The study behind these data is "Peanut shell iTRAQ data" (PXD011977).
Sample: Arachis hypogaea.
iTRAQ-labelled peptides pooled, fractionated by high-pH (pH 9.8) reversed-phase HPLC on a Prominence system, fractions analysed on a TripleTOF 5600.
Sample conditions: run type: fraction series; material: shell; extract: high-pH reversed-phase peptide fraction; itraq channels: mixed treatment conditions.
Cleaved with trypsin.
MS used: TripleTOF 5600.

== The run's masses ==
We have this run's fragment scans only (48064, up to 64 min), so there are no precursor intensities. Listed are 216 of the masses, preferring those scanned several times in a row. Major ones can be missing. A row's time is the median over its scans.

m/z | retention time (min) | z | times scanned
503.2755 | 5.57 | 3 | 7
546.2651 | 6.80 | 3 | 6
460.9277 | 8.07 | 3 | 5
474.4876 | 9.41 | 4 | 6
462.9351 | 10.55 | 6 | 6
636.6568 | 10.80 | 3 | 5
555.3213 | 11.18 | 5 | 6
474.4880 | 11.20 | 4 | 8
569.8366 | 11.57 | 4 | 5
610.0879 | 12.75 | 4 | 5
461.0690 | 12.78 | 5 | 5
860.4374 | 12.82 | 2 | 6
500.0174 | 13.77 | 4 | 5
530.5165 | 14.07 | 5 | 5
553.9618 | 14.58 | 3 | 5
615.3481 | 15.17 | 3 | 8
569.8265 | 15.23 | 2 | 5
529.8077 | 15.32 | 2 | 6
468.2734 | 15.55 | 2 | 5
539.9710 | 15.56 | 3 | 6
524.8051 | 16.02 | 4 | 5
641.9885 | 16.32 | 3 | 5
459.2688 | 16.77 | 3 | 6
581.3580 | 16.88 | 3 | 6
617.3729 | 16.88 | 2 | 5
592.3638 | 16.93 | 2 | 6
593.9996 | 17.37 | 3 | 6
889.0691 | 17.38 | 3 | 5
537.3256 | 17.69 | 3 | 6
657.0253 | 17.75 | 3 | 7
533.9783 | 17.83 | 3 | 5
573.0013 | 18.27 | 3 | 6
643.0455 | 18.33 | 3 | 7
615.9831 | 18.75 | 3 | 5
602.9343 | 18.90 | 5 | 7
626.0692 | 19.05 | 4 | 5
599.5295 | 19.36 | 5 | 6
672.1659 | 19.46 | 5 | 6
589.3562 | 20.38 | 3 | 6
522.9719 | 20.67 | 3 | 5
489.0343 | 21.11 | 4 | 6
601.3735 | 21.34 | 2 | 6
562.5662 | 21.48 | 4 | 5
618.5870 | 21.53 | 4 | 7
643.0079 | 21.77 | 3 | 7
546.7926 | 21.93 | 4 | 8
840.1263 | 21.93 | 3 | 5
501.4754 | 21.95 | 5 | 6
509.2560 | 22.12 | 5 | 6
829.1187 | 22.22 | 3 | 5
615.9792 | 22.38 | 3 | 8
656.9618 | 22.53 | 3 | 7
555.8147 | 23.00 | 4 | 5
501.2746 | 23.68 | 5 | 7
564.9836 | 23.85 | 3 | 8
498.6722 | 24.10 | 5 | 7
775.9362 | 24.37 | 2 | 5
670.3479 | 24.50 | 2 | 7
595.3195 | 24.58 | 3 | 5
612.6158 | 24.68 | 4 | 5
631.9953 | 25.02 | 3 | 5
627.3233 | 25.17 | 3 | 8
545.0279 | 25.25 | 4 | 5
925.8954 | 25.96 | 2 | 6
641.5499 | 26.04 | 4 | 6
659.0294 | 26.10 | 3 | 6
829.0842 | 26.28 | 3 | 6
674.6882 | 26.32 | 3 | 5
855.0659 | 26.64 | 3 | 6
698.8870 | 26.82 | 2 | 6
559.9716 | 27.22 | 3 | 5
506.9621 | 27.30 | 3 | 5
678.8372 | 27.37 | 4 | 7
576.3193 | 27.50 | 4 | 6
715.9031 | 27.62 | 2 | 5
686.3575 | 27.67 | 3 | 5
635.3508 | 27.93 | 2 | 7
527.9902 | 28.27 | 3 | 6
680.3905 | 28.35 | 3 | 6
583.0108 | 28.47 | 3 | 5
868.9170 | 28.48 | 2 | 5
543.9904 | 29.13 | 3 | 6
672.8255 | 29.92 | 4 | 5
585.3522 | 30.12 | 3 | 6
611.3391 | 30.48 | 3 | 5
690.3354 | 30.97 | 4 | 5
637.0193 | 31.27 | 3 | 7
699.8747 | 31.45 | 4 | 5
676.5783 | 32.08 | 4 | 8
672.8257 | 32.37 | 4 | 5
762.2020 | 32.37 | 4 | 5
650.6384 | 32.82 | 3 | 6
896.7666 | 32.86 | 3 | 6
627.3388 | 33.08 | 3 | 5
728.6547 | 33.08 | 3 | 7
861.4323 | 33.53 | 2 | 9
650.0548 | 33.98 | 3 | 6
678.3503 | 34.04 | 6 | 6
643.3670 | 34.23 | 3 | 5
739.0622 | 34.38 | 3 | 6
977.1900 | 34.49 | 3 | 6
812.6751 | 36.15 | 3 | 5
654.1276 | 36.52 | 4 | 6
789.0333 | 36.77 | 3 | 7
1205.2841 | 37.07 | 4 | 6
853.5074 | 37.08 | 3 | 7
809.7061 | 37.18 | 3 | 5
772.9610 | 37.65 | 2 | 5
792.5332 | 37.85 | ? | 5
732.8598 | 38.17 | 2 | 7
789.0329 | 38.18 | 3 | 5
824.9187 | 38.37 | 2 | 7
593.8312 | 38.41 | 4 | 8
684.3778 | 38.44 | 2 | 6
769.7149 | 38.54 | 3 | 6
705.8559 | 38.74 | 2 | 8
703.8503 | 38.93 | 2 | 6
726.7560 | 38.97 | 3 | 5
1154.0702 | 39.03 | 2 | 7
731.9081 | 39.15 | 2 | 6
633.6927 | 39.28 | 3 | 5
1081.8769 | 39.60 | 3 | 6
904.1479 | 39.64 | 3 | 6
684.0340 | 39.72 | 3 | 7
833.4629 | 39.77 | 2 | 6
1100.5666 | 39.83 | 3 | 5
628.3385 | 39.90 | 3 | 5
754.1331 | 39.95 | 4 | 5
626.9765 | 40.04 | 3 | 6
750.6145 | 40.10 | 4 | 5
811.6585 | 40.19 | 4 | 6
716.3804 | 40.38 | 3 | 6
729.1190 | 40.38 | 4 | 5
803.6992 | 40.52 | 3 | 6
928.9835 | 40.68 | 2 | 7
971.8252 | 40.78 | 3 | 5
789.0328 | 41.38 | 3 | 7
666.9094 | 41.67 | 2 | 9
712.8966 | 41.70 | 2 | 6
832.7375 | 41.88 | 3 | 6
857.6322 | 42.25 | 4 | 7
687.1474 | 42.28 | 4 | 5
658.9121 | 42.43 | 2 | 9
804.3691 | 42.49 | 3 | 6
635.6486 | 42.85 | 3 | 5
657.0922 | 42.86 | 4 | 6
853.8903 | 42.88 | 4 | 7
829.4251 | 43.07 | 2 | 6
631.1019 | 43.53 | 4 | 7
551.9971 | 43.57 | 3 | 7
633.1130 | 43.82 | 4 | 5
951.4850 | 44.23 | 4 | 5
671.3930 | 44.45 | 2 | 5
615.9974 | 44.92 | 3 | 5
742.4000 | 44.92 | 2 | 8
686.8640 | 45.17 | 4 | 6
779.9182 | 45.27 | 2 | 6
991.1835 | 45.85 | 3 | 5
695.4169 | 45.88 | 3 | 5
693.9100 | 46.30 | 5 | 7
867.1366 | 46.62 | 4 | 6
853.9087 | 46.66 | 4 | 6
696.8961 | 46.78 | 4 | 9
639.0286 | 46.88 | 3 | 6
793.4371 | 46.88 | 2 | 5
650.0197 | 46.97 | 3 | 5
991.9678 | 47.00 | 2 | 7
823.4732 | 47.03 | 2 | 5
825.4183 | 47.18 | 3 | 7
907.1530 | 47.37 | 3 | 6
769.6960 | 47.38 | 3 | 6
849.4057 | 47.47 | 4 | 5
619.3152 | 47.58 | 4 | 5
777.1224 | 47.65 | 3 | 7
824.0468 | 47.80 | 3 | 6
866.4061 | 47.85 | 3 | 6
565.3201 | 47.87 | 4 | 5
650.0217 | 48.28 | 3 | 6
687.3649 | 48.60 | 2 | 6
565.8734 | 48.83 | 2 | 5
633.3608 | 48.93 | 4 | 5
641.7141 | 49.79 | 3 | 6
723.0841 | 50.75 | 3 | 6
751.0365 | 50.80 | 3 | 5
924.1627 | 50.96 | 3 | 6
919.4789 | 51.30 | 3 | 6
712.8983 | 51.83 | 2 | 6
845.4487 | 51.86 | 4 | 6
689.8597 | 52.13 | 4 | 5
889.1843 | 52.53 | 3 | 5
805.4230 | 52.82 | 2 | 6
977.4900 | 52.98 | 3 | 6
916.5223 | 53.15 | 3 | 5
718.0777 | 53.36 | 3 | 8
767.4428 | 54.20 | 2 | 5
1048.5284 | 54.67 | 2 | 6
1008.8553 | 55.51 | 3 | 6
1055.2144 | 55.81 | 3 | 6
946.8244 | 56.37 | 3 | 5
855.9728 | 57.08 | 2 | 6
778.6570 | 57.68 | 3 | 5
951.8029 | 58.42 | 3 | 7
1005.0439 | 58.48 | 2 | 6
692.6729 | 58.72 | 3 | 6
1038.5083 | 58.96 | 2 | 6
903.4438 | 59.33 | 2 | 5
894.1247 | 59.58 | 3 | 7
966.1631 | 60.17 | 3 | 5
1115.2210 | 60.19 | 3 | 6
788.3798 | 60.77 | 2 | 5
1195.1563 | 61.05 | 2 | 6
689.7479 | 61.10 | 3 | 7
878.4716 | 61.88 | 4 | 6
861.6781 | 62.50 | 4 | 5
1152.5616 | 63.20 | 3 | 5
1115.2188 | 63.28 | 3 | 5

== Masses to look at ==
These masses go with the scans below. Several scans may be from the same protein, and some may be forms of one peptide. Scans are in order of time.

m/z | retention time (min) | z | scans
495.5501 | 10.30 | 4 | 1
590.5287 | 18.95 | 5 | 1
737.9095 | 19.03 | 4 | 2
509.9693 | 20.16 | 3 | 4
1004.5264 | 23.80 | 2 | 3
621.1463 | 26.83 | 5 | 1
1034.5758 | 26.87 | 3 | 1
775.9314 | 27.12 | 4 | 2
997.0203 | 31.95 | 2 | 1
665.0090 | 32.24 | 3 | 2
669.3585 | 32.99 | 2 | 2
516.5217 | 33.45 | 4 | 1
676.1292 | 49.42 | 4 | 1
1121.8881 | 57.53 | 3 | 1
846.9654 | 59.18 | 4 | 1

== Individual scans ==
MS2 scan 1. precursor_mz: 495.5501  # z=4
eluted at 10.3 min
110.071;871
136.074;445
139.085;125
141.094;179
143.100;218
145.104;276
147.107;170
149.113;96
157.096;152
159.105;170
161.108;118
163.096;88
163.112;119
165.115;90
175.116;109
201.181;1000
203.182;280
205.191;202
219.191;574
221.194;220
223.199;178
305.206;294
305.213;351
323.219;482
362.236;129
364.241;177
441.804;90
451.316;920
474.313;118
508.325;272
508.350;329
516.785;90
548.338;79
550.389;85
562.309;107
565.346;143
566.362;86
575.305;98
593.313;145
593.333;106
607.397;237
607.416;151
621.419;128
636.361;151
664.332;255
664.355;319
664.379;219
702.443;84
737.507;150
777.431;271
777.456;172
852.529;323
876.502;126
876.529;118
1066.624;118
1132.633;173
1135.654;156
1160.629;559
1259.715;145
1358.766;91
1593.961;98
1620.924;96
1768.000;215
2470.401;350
Fragment assignments:
451.316 y1
550.389 y2
621.419 y3
474.313 y6++
362.236 b1
516.785 b7++
1160.629 b8
1259.715 b9
1358.766 b10
1132.633 a8
305.213 cleaved tag
Top candidate: [iTRAQ8plex]-GRLENTGQVVAVK[iTRAQ8plex] (prob. 0.99)
From: non-specific serine/threonine protein kinase (Ahy_A07g030968, A0A445C2F8)

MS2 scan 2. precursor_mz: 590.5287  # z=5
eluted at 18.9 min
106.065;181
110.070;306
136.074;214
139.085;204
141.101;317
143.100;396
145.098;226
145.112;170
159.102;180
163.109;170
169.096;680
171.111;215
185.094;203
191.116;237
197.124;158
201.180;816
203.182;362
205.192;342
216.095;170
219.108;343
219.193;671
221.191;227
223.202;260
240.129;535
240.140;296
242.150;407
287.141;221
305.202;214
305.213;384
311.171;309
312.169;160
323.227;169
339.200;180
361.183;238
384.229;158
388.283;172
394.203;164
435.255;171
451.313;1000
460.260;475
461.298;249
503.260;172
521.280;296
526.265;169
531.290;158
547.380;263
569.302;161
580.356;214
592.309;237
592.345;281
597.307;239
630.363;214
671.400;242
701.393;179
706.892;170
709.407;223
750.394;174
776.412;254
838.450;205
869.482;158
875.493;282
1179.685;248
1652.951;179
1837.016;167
Fragment assignments:
451.313 y1
580.356 y2
709.407 y3
838.450 y4
671.400 y6++
1837.016 y13
460.260 b5
630.363 b7
701.393 b8
869.482 b10
191.116 a2
305.213 cleaved tag
Top candidate: FAVAAVAAPAAATGGAPAAAAK[iTRAQ8plex]EEEK[iTRAQ8plex] (prob. 0.90)
From: 60S acidic ribosomal protein P0 (Ahy_B06g085769, A0A444YVI6)

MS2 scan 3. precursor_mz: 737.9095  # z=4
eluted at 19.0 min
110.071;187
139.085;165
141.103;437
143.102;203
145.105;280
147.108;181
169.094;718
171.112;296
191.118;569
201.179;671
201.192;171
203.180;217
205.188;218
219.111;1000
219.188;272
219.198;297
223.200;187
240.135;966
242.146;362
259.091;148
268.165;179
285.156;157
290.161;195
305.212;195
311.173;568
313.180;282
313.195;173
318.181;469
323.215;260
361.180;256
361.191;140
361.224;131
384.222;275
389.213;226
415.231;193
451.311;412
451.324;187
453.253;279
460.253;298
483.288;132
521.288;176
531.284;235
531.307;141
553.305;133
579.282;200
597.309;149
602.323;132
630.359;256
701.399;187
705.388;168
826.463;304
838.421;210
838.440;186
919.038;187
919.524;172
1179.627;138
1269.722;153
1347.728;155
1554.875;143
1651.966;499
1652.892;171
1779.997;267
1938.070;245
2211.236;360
The same neutral mass as scan 2, at another charge and at about the same time. The peaks in common include scan 2's b5, b7, b8, y1 and y4.
Fragment assignments:
451.324 y1
838.440 y4
1554.875 y9
1651.966 y10
826.463 y10++
1779.997 y12
1938.070 y14
219.111 b2
318.181 b3
389.213 b4
460.253 b5
630.359 b7
701.399 b8
191.118 a2
361.224 a4
240.135 int. AAP
285.156 int. AAAA
305.212 cleaved tag
Top candidate: FAVAAVAAPAAATGGAPAAAAK[iTRAQ8plex]EEEK[iTRAQ8plex] (prob. 0.90)
From: 60S acidic ribosomal protein P0 (Ahy_B06g085769, A0A444YVI6)

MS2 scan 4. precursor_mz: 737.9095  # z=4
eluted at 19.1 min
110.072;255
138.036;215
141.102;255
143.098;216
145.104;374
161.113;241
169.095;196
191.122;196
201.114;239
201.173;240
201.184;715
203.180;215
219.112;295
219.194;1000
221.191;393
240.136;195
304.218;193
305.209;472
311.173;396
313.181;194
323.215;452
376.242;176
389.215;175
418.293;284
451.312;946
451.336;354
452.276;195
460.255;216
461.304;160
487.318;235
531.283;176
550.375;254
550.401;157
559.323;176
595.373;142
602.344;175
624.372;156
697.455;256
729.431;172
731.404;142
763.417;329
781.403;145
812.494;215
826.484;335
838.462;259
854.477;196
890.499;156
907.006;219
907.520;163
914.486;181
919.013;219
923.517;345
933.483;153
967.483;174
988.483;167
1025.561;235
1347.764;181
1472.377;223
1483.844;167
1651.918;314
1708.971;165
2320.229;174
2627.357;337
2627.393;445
Same precursor as scan 3 and at about the same time. Recurring here: scan 3's b2, b4, b5 and y1.
Fragment assignments:
451.312 y1
838.462 y4
1483.844 y8
1651.918 y10
826.484 y10++
890.499 y12++
919.013 y13++
219.112 b2
389.215 b4
460.255 b5
559.323 b6
305.209 cleaved tag
Top candidate: FAVAAVAAPAAATGGAPAAAAK[iTRAQ8plex]EEEK[iTRAQ8plex] (prob. 0.90)
From: 60S acidic ribosomal protein P0 (Ahy_B06g085769, A0A444YVI6)

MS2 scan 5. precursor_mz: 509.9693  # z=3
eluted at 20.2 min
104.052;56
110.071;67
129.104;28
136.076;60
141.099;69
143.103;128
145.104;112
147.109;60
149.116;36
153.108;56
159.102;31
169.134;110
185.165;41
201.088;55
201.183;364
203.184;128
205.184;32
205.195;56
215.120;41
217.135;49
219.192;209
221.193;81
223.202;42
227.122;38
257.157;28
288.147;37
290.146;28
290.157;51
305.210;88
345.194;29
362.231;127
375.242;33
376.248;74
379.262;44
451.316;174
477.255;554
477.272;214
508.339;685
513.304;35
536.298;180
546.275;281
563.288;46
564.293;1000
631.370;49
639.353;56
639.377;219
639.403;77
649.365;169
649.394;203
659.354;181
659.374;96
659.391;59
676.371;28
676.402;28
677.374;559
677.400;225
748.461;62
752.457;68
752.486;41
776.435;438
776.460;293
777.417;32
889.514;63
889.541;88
Fragment assignments:
451.316 y1
508.339 y2
639.377 y3
752.457 y4
362.231 b1
477.255 b2
564.293 b3
677.374 b4
776.435 b5
889.541 b6
546.275 b3-H2O
659.374 b4-H2O
536.298 a3
104.052 imm M
305.210 cleaved tag
Top candidate: [iTRAQ8plex]-GDSIVLMGK[iTRAQ8plex] (prob. 0.99)
From: 60S acidic ribosomal protein P0 (Ahy_B06g085769, A0A444YVI6)

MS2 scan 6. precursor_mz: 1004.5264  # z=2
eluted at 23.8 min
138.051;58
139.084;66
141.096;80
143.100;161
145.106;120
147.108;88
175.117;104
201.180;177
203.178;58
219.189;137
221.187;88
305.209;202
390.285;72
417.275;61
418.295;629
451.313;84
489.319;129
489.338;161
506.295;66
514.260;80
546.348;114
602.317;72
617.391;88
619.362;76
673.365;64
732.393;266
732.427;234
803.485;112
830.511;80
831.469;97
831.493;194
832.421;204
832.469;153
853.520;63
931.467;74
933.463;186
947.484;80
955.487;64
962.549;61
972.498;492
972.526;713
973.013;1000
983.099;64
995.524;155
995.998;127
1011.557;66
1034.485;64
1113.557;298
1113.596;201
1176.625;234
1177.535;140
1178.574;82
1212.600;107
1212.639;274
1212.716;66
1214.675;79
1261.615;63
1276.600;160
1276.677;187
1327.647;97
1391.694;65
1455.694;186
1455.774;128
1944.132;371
Fragment assignments:
175.117 y1
602.317 y5
673.365 y6
933.463 y8
418.295 b1
489.338 b2
546.348 b3
617.391 b4
732.427 b5
831.493 b6
514.260 y4-NH3
1212.639 y11-CH4SO
803.485 a6
972.526 precursor-CH4SO++
995.524 precursor-H2O++
995.998 precursor-NH3++
Top candidate: [iTRAQ8plex]-IAGADVPM[Oxidation]PYAANLER (prob. 0.99)
From: Pyruvate dehydrogenase E1 component subunit beta (Ahy_B04g071998, A0A444ZM49)

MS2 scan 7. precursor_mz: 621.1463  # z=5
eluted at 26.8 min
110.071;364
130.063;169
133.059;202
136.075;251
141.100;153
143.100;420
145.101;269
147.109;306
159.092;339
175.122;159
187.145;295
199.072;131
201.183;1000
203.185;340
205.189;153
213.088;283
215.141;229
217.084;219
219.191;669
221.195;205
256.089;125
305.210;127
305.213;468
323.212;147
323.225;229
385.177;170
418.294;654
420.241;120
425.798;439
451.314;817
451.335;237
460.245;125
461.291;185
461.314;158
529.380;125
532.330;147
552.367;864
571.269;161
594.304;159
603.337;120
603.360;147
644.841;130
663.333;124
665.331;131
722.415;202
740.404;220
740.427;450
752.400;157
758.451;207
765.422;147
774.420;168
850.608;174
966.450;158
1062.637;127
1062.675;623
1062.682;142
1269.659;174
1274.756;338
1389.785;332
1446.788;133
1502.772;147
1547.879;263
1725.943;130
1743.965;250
Fragment assignments:
451.314 y1
552.367 y2
740.427 y4
418.294 b1
850.608 b2
425.798 b2++
1062.675 b4
1274.756 b6
1389.785 b7
1446.788 b8
1547.879 b9
774.420 b9++
722.415 y4-H2O
765.422 b9-H2O++
1743.965 b11-H2O
305.213 cleaved tag
Top candidate: [iTRAQ8plex]-IK[iTRAQ8plex]PDPDN[Deamidated]GTITITDTGIGMTK[iTRAQ8plex] (prob. 0.95)
From: Histidine kinase/HSP90-like ATPase domain-containing protein (Ahy_B05g076766, A0A444Z3X1)

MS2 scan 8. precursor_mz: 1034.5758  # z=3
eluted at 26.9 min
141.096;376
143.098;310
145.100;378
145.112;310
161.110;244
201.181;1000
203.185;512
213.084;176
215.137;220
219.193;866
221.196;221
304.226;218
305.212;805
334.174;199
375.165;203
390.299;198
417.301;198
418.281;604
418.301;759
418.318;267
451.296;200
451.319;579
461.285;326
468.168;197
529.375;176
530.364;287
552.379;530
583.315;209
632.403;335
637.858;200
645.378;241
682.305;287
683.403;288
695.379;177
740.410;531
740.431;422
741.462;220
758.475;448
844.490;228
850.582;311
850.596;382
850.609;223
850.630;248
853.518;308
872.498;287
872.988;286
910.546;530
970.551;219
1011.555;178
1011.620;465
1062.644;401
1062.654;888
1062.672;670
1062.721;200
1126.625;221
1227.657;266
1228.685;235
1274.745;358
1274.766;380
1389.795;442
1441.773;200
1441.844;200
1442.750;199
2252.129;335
The same neutral mass as scan 7, at another charge and at about the same time. Shared peaks include that scan's b1, b2, b4, b6, b7, y1 and y4.
Fragment assignments:
451.319 y1
683.403 y3
740.431 y4
853.518 y5
910.546 y6
1126.625 y8
1227.657 y9
1441.773 y11
2252.129 y19
418.301 b1
850.596 b2
1062.672 b4
1274.766 b6
1389.795 b7
872.498 b11-H2O++
872.988 b11-NH3++
390.299 a1
305.212 cleaved tag
Top candidate: [iTRAQ8plex]-IK[iTRAQ8plex]PDPDN[Deamidated]GTITITDTGIGMTK[iTRAQ8plex] (prob. 0.95)
From: Histidine kinase/HSP90-like ATPase domain-containing protein (Ahy_B05g076766, A0A444Z3X1)

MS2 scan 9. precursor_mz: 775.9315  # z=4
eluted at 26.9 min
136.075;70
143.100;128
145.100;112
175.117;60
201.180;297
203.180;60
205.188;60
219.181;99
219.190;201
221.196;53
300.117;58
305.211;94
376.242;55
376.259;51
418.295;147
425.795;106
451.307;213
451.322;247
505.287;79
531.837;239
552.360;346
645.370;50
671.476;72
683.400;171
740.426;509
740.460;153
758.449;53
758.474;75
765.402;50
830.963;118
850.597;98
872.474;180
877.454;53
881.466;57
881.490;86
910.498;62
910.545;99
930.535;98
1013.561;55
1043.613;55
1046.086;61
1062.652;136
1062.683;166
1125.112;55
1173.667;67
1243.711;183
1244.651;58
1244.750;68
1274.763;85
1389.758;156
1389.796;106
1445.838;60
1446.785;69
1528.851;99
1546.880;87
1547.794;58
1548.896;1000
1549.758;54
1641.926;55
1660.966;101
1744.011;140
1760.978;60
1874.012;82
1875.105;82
Compared with scan 7, this peptide measures about 1.00 Da lighter. Shared peaks include scan 7's b1, b2, b2++, b4, b6, y1, y2 and y4. Moved by the same mass: that scan's b9 to 1546.880.
Fragment assignments:
451.322 y1
552.360 y2
683.400 y3
740.426 y4
910.545 y6
418.295 b1
850.597 b2
425.795 b2++
1062.683 b4
531.837 b4++
1274.763 b6
1445.838 b8
1546.880 b9
1760.978 b11
1528.851 b9-H2O
1641.926 b10-H2O
872.474 b11-NH3++
305.211 cleaved tag
Top candidate: [iTRAQ8plex]-IK[iTRAQ8plex]PDPDNGTITITDTGIGMTK[iTRAQ8plex] (prob. 0.99)
From: Histidine kinase/HSP90-like ATPase domain-containing protein (Ahy_B05g076766, A0A444Z3X1)

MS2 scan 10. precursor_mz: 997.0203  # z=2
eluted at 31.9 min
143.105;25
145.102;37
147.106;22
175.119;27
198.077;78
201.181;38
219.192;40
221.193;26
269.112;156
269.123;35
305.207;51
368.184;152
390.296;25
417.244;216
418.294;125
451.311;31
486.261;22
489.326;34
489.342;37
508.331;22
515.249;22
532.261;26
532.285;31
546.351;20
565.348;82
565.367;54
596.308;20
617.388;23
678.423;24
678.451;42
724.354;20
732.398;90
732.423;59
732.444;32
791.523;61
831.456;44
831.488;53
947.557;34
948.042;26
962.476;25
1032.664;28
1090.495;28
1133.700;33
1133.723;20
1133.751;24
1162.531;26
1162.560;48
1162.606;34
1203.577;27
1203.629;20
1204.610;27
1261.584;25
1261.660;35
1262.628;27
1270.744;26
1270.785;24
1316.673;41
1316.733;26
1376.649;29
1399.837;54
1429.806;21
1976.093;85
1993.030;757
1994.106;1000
Relative to scan 6, the neutral mass is about 15.01 Da lighter. The peaks in common include scan 6's b1, b2, b3, b4, b5, b6 and y1.
Fragment assignments:
175.119 y1
417.244 y3
1162.560 y10
1376.649 y12
724.354 y13++
418.294 b1
489.342 b2
546.351 b3
617.388 b4
732.423 b5
831.488 b6
515.249 y4-NH3
390.296 a1
1993.030 precursor
Top candidate: [iTRAQ8plex]-IAGADVPMPYAAN[Deamidated]LER (prob. 0.98)
From: Pyruvate dehydrogenase E1 component subunit beta (Ahy_B04g071998, A0A444ZM49)

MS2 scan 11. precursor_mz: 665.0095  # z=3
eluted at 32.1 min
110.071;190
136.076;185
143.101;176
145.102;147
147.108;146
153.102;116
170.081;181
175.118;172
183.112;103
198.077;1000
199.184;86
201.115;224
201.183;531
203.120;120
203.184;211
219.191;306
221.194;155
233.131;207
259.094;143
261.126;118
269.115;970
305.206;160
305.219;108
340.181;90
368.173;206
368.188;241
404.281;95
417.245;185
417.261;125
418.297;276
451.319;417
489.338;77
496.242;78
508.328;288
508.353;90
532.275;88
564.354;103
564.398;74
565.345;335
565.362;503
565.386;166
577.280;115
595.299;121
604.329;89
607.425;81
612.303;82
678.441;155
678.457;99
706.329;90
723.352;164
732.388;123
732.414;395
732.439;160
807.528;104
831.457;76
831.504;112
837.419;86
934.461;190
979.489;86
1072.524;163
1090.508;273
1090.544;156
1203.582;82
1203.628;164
Same neutral mass as scan 10, in a different charge state and at about the same time. The peaks in common include that scan's b1, b2, b5, b6, y1 and y3.
Fragment assignments:
175.118 y1
417.245 y3
532.275 y4
837.419 y7
934.461 y8
418.297 b1
489.338 b2
732.414 b5
831.504 b6
136.076 imm Y
Top candidate: [iTRAQ8plex]-IAGADVPMPYAAN[Deamidated]LER (prob. 0.75)
From: Pyruvate dehydrogenase E1 component subunit beta (Ahy_B04g071998, A0A444ZM49), if the peptide is right

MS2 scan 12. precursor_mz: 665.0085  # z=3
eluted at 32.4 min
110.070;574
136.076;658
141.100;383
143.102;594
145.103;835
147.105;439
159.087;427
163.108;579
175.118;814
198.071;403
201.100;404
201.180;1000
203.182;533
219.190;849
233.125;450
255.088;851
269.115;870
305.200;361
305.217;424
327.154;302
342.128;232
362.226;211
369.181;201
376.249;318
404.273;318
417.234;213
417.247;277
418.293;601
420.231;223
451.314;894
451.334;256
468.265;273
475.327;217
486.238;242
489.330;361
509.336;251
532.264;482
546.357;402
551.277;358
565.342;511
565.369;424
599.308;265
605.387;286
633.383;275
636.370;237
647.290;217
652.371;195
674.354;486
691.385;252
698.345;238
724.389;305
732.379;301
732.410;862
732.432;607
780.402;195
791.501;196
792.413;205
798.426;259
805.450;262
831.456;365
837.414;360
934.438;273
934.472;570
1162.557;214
The same neutral mass as scan 10, at another charge and at about the same time. Recurring here: scan 10's b1, b2, b3, b5, y1, y3 and y10.
Fragment assignments:
175.118 y1
417.247 y3
532.264 y4
674.354 y6
837.414 y7
934.472 y8
1162.557 y10
418.293 b1
489.330 b2
546.357 b3
732.410 b5
136.076 imm Y
Top candidate: [iTRAQ8plex]-IAGADVPMPYAAN[Deamidated]LER (prob. 0.90)
From: Pyruvate dehydrogenase E1 component subunit beta (Ahy_B04g071998, A0A444ZM49)

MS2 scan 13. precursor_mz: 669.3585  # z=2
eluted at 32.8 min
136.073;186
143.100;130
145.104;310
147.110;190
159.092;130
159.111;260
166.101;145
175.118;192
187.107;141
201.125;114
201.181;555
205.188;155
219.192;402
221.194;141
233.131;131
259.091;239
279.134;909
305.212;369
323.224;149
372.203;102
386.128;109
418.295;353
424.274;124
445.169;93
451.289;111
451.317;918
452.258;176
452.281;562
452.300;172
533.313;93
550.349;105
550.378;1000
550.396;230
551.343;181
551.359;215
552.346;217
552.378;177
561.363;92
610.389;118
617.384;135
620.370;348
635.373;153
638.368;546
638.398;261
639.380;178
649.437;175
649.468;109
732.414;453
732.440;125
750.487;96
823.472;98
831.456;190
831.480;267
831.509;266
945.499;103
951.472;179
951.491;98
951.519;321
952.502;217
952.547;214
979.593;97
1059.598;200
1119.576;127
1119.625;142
Against scan 10, the neutral mass is about 655.32 Da lighter. The peaks in common include scan 10's b1, b4, b5 and b6.
Fragment assignments:
279.134 y2
418.295 b1
617.384 b4
732.414 b5
831.480 b6
1059.598 b8
136.073 imm Y
305.212 cleaved tag
Top candidate: [iTRAQ8plex]-IAGADVPMPY (prob. 0.95)
From: Pyruvate dehydrogenase E1 component subunit beta (Ahy_B04g071998, A0A444ZM49)

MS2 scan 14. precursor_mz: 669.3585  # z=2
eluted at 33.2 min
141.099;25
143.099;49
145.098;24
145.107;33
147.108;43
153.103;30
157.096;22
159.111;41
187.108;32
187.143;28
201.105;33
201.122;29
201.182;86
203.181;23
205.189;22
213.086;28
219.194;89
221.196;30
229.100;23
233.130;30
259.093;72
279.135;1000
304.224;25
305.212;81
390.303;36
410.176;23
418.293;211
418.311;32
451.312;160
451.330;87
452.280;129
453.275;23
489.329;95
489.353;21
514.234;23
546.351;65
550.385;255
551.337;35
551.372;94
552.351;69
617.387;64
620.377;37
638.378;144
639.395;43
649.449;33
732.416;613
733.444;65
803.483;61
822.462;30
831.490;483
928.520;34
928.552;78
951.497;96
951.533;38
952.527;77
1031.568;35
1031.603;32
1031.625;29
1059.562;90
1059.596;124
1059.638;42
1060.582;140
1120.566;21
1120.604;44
Same precursor as scan 13 and at about the same time. Shared peaks include scan 13's b1, b4, b5, b6, b8 and y2.
Fragment assignments:
279.135 y2
410.176 y3
418.293 b1
489.329 b2
546.351 b3
617.387 b4
732.416 b5
831.490 b6
928.552 b7
1059.596 b8
390.303 a1
201.105 int. PM-CO
229.100 int. PM
305.212 cleaved tag
Top candidate: [iTRAQ8plex]-IAGADVPMPY (prob. 0.99)
From: Pyruvate dehydrogenase E1 component subunit beta (Ahy_B04g071998, A0A444ZM49)

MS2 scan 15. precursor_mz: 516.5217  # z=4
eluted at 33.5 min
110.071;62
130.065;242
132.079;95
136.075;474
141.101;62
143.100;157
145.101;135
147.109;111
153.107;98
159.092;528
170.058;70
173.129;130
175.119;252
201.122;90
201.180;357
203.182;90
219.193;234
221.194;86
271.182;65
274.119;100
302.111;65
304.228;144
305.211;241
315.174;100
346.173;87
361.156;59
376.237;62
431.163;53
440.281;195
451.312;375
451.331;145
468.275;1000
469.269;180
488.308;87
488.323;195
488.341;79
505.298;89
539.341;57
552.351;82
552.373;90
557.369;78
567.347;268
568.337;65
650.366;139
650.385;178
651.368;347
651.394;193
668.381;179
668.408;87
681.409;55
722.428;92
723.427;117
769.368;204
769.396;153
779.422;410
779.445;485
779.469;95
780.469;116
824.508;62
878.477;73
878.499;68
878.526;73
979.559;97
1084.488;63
Fragment assignments:
451.312 y1
552.373 y2
681.409 y3
979.559 y6
468.275 b1
769.396 b3
1084.488 b5
440.281 a1
136.075 imm Y
159.092 imm W
305.211 cleaved tag
Top candidate: [iTRAQ8plex]-YWDWELANETK[iTRAQ8plex] (prob. 0.99)
From: Histidine kinase/HSP90-like ATPase domain-containing protein (Ahy_B05g076766, A0A444Z3X1)

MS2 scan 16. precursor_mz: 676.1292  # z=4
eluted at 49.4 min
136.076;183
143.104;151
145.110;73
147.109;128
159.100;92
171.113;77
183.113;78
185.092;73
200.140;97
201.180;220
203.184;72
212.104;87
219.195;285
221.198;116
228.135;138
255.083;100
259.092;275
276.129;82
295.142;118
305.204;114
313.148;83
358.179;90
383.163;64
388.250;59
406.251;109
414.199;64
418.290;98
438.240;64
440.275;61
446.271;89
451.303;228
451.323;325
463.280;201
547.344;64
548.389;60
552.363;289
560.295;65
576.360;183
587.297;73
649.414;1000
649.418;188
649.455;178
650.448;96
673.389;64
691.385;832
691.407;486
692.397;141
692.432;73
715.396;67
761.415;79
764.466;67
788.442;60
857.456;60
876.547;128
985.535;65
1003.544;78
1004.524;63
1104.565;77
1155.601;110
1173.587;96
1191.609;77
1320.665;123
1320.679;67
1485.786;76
Fragment assignments:
451.323 y1
552.363 y2
649.418 y3
876.547 y5
406.251 b1
463.280 b2
576.360 b3
691.385 b4
788.442 b5
1003.544 b7
1104.565 b8
1191.609 b9
673.389 b4-H2O
857.456 b6-H2O
985.535 b7-H2O
1173.587 b9-H2O
1320.679 b10-H2O
313.148 int. PSQ
414.199 int. PSQT
Top candidate: [iTRAQ8plex]-TGLDPSQTSFFQVLNIPTK[iTRAQ8plex] (prob. 0.99)
From: 60S acidic ribosomal protein P0 (Ahy_B06g085769, A0A444YVI6)

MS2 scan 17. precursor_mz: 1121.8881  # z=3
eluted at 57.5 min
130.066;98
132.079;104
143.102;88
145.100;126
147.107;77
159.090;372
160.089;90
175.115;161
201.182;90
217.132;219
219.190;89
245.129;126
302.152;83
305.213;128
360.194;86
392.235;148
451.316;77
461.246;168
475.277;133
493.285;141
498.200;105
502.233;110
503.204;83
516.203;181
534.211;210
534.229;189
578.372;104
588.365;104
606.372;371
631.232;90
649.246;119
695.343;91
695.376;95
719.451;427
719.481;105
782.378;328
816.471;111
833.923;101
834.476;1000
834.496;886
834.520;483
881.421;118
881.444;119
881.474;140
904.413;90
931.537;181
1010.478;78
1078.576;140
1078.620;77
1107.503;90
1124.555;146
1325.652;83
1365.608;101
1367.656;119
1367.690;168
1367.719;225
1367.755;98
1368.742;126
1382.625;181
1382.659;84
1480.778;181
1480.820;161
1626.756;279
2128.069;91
Fragment assignments:
360.194 y3
461.246 y4
695.343 y6
782.378 y7
881.444 y8
1010.478 y9
1124.555 y10
1382.625 y13
1626.756 y15
493.285 b2
606.372 b3
719.451 b4
834.496 b5
931.537 b6
1078.620 b7
1367.690 b10
1480.778 b11
1107.503 y10-NH3
1365.608 y13-NH3
475.277 b2-H2O
588.365 b3-H2O
816.471 b5-H2O
578.372 a3
217.132 int. PF-CO
245.129 int. PF
159.090 imm W
305.213 cleaved tag
Top candidate: [iTRAQ8plex]-STLLDPFSSDIWAPFGSNNEVSSFTNAR (prob. 0.99)
From: SHSP domain-containing protein (Ahy_B02g060908, A0A445AJS6)

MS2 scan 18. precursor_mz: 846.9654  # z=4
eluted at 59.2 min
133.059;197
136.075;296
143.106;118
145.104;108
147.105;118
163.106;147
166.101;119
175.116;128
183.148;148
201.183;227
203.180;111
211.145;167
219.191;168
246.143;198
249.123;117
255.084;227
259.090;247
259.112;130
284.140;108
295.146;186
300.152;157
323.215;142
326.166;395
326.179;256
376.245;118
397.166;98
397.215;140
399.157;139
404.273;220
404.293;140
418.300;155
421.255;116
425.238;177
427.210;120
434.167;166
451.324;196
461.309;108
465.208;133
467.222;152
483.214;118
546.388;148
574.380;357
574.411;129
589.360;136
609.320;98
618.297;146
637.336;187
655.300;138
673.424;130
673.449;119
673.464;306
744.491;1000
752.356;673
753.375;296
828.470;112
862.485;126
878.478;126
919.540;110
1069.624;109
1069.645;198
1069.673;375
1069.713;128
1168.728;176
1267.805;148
Fragment assignments:
133.059 y1
246.143 y2
404.273 b1
461.309 b2
574.380 b3
673.449 b4
744.491 b5
1069.645 b8
1168.728 b9
1267.805 b10
546.388 a3
326.166 int. PID
425.238 int. PIDV
467.222 int. PPGNT
Top candidate: [iTRAQ8plex]-VGLVAPIDVVVPPGNTGLDPSQTSFFQVLN (prob. 0.90)
From: 60S acidic ribosomal protein P0 (Ahy_B06g085769, A0A444YVI6)

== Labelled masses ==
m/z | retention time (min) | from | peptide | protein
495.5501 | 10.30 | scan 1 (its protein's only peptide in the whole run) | [iTRAQ8plex]-GRLENTGQVVAVK[iTRAQ8plex] | non-specific serine/threonine protein kinase (A0A445C2F8) (rests on one peptide)
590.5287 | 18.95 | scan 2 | FAVAAVAAPAAATGGAPAAAAK[iTRAQ8plex]EEEK[iTRAQ8plex] | 60S acidic ribosomal protein P0 (A0A444YVI6)
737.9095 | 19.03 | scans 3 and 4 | FAVAAVAAPAAATGGAPAAAAK[iTRAQ8plex]EEEK[iTRAQ8plex] | 60S acidic ribosomal protein P0 (A0A444YVI6)
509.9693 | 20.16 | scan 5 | [iTRAQ8plex]-GDSIVLMGK[iTRAQ8plex] | 60S acidic ribosomal protein P0 (A0A444YVI6)
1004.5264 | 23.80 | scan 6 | [iTRAQ8plex]-IAGADVPM[Oxidation]PYAANLER | Pyruvate dehydrogenase E1 component subunit beta (A0A444ZM49)
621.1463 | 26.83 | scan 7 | [iTRAQ8plex]-IK[iTRAQ8plex]PDPDN[Deamidated]GTITITDTGIGMTK[iTRAQ8plex] | Histidine kinase/HSP90-like ATPase domain-containing protein (A0A444Z3X1)
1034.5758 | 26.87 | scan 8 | [iTRAQ8plex]-IK[iTRAQ8plex]PDPDN[Deamidated]GTITITDTGIGMTK[iTRAQ8plex] | Histidine kinase/HSP90-like ATPase domain-containing protein (A0A444Z3X1)
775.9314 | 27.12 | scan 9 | [iTRAQ8plex]-IK[iTRAQ8plex]PDPDNGTITITDTGIGMTK[iTRAQ8plex] | Histidine kinase/HSP90-like ATPase domain-containing protein (A0A444Z3X1)
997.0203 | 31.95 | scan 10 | [iTRAQ8plex]-IAGADVPMPYAAN[Deamidated]LER | Pyruvate dehydrogenase E1 component subunit beta (A0A444ZM49)
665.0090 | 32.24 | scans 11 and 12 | [iTRAQ8plex]-IAGADVPMPYAAN[Deamidated]LER | Pyruvate dehydrogenase E1 component subunit beta (A0A444ZM49)
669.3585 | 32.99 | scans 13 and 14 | [iTRAQ8plex]-IAGADVPMPY | Pyruvate dehydrogenase E1 component subunit beta (A0A444ZM49)
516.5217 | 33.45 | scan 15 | [iTRAQ8plex]-YWDWELANETK[iTRAQ8plex] | Histidine kinase/HSP90-like ATPase domain-containing protein (A0A444Z3X1)
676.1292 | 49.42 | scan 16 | [iTRAQ8plex]-TGLDPSQTSFFQVLNIPTK[iTRAQ8plex] | 60S acidic ribosomal protein P0 (A0A444YVI6)
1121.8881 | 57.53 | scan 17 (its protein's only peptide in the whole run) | [iTRAQ8plex]-STLLDPFSSDIWAPFGSNNEVSSFTNAR | SHSP domain-containing protein (A0A445AJS6) (rests on one peptide)
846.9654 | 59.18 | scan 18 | [iTRAQ8plex]-VGLVAPIDVVVPPGNTGLDPSQTSFFQVLN | 60S acidic ribosomal protein P0 (A0A444YVI6)

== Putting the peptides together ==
- Scans 2, 3, 4, 5, 16 and 18: 4 peptides of 60S acidic ribosomal protein P0 (Ahy_B06g085769, A0A444YVI6). These scans cover residues 50-58, 116-149 and 278-303 of its 321 residues.
- Scans 6, 10, 12, 13 and 14: 2 peptides of Pyruvate dehydrogenase E1 component subunit beta (Ahy_B04g071998, A0A444ZM49). These scans cover residues 330-345 of its 372 residues. Scan 11 may belong here too.
- Scans 7, 8, 9 and 15: 2 peptides of Histidine kinase/HSP90-like ATPase domain-containing protein (Ahy_B05g076766, A0A444Z3X1). These scans cover residues 148-168 and 336-346 of its 800 residues.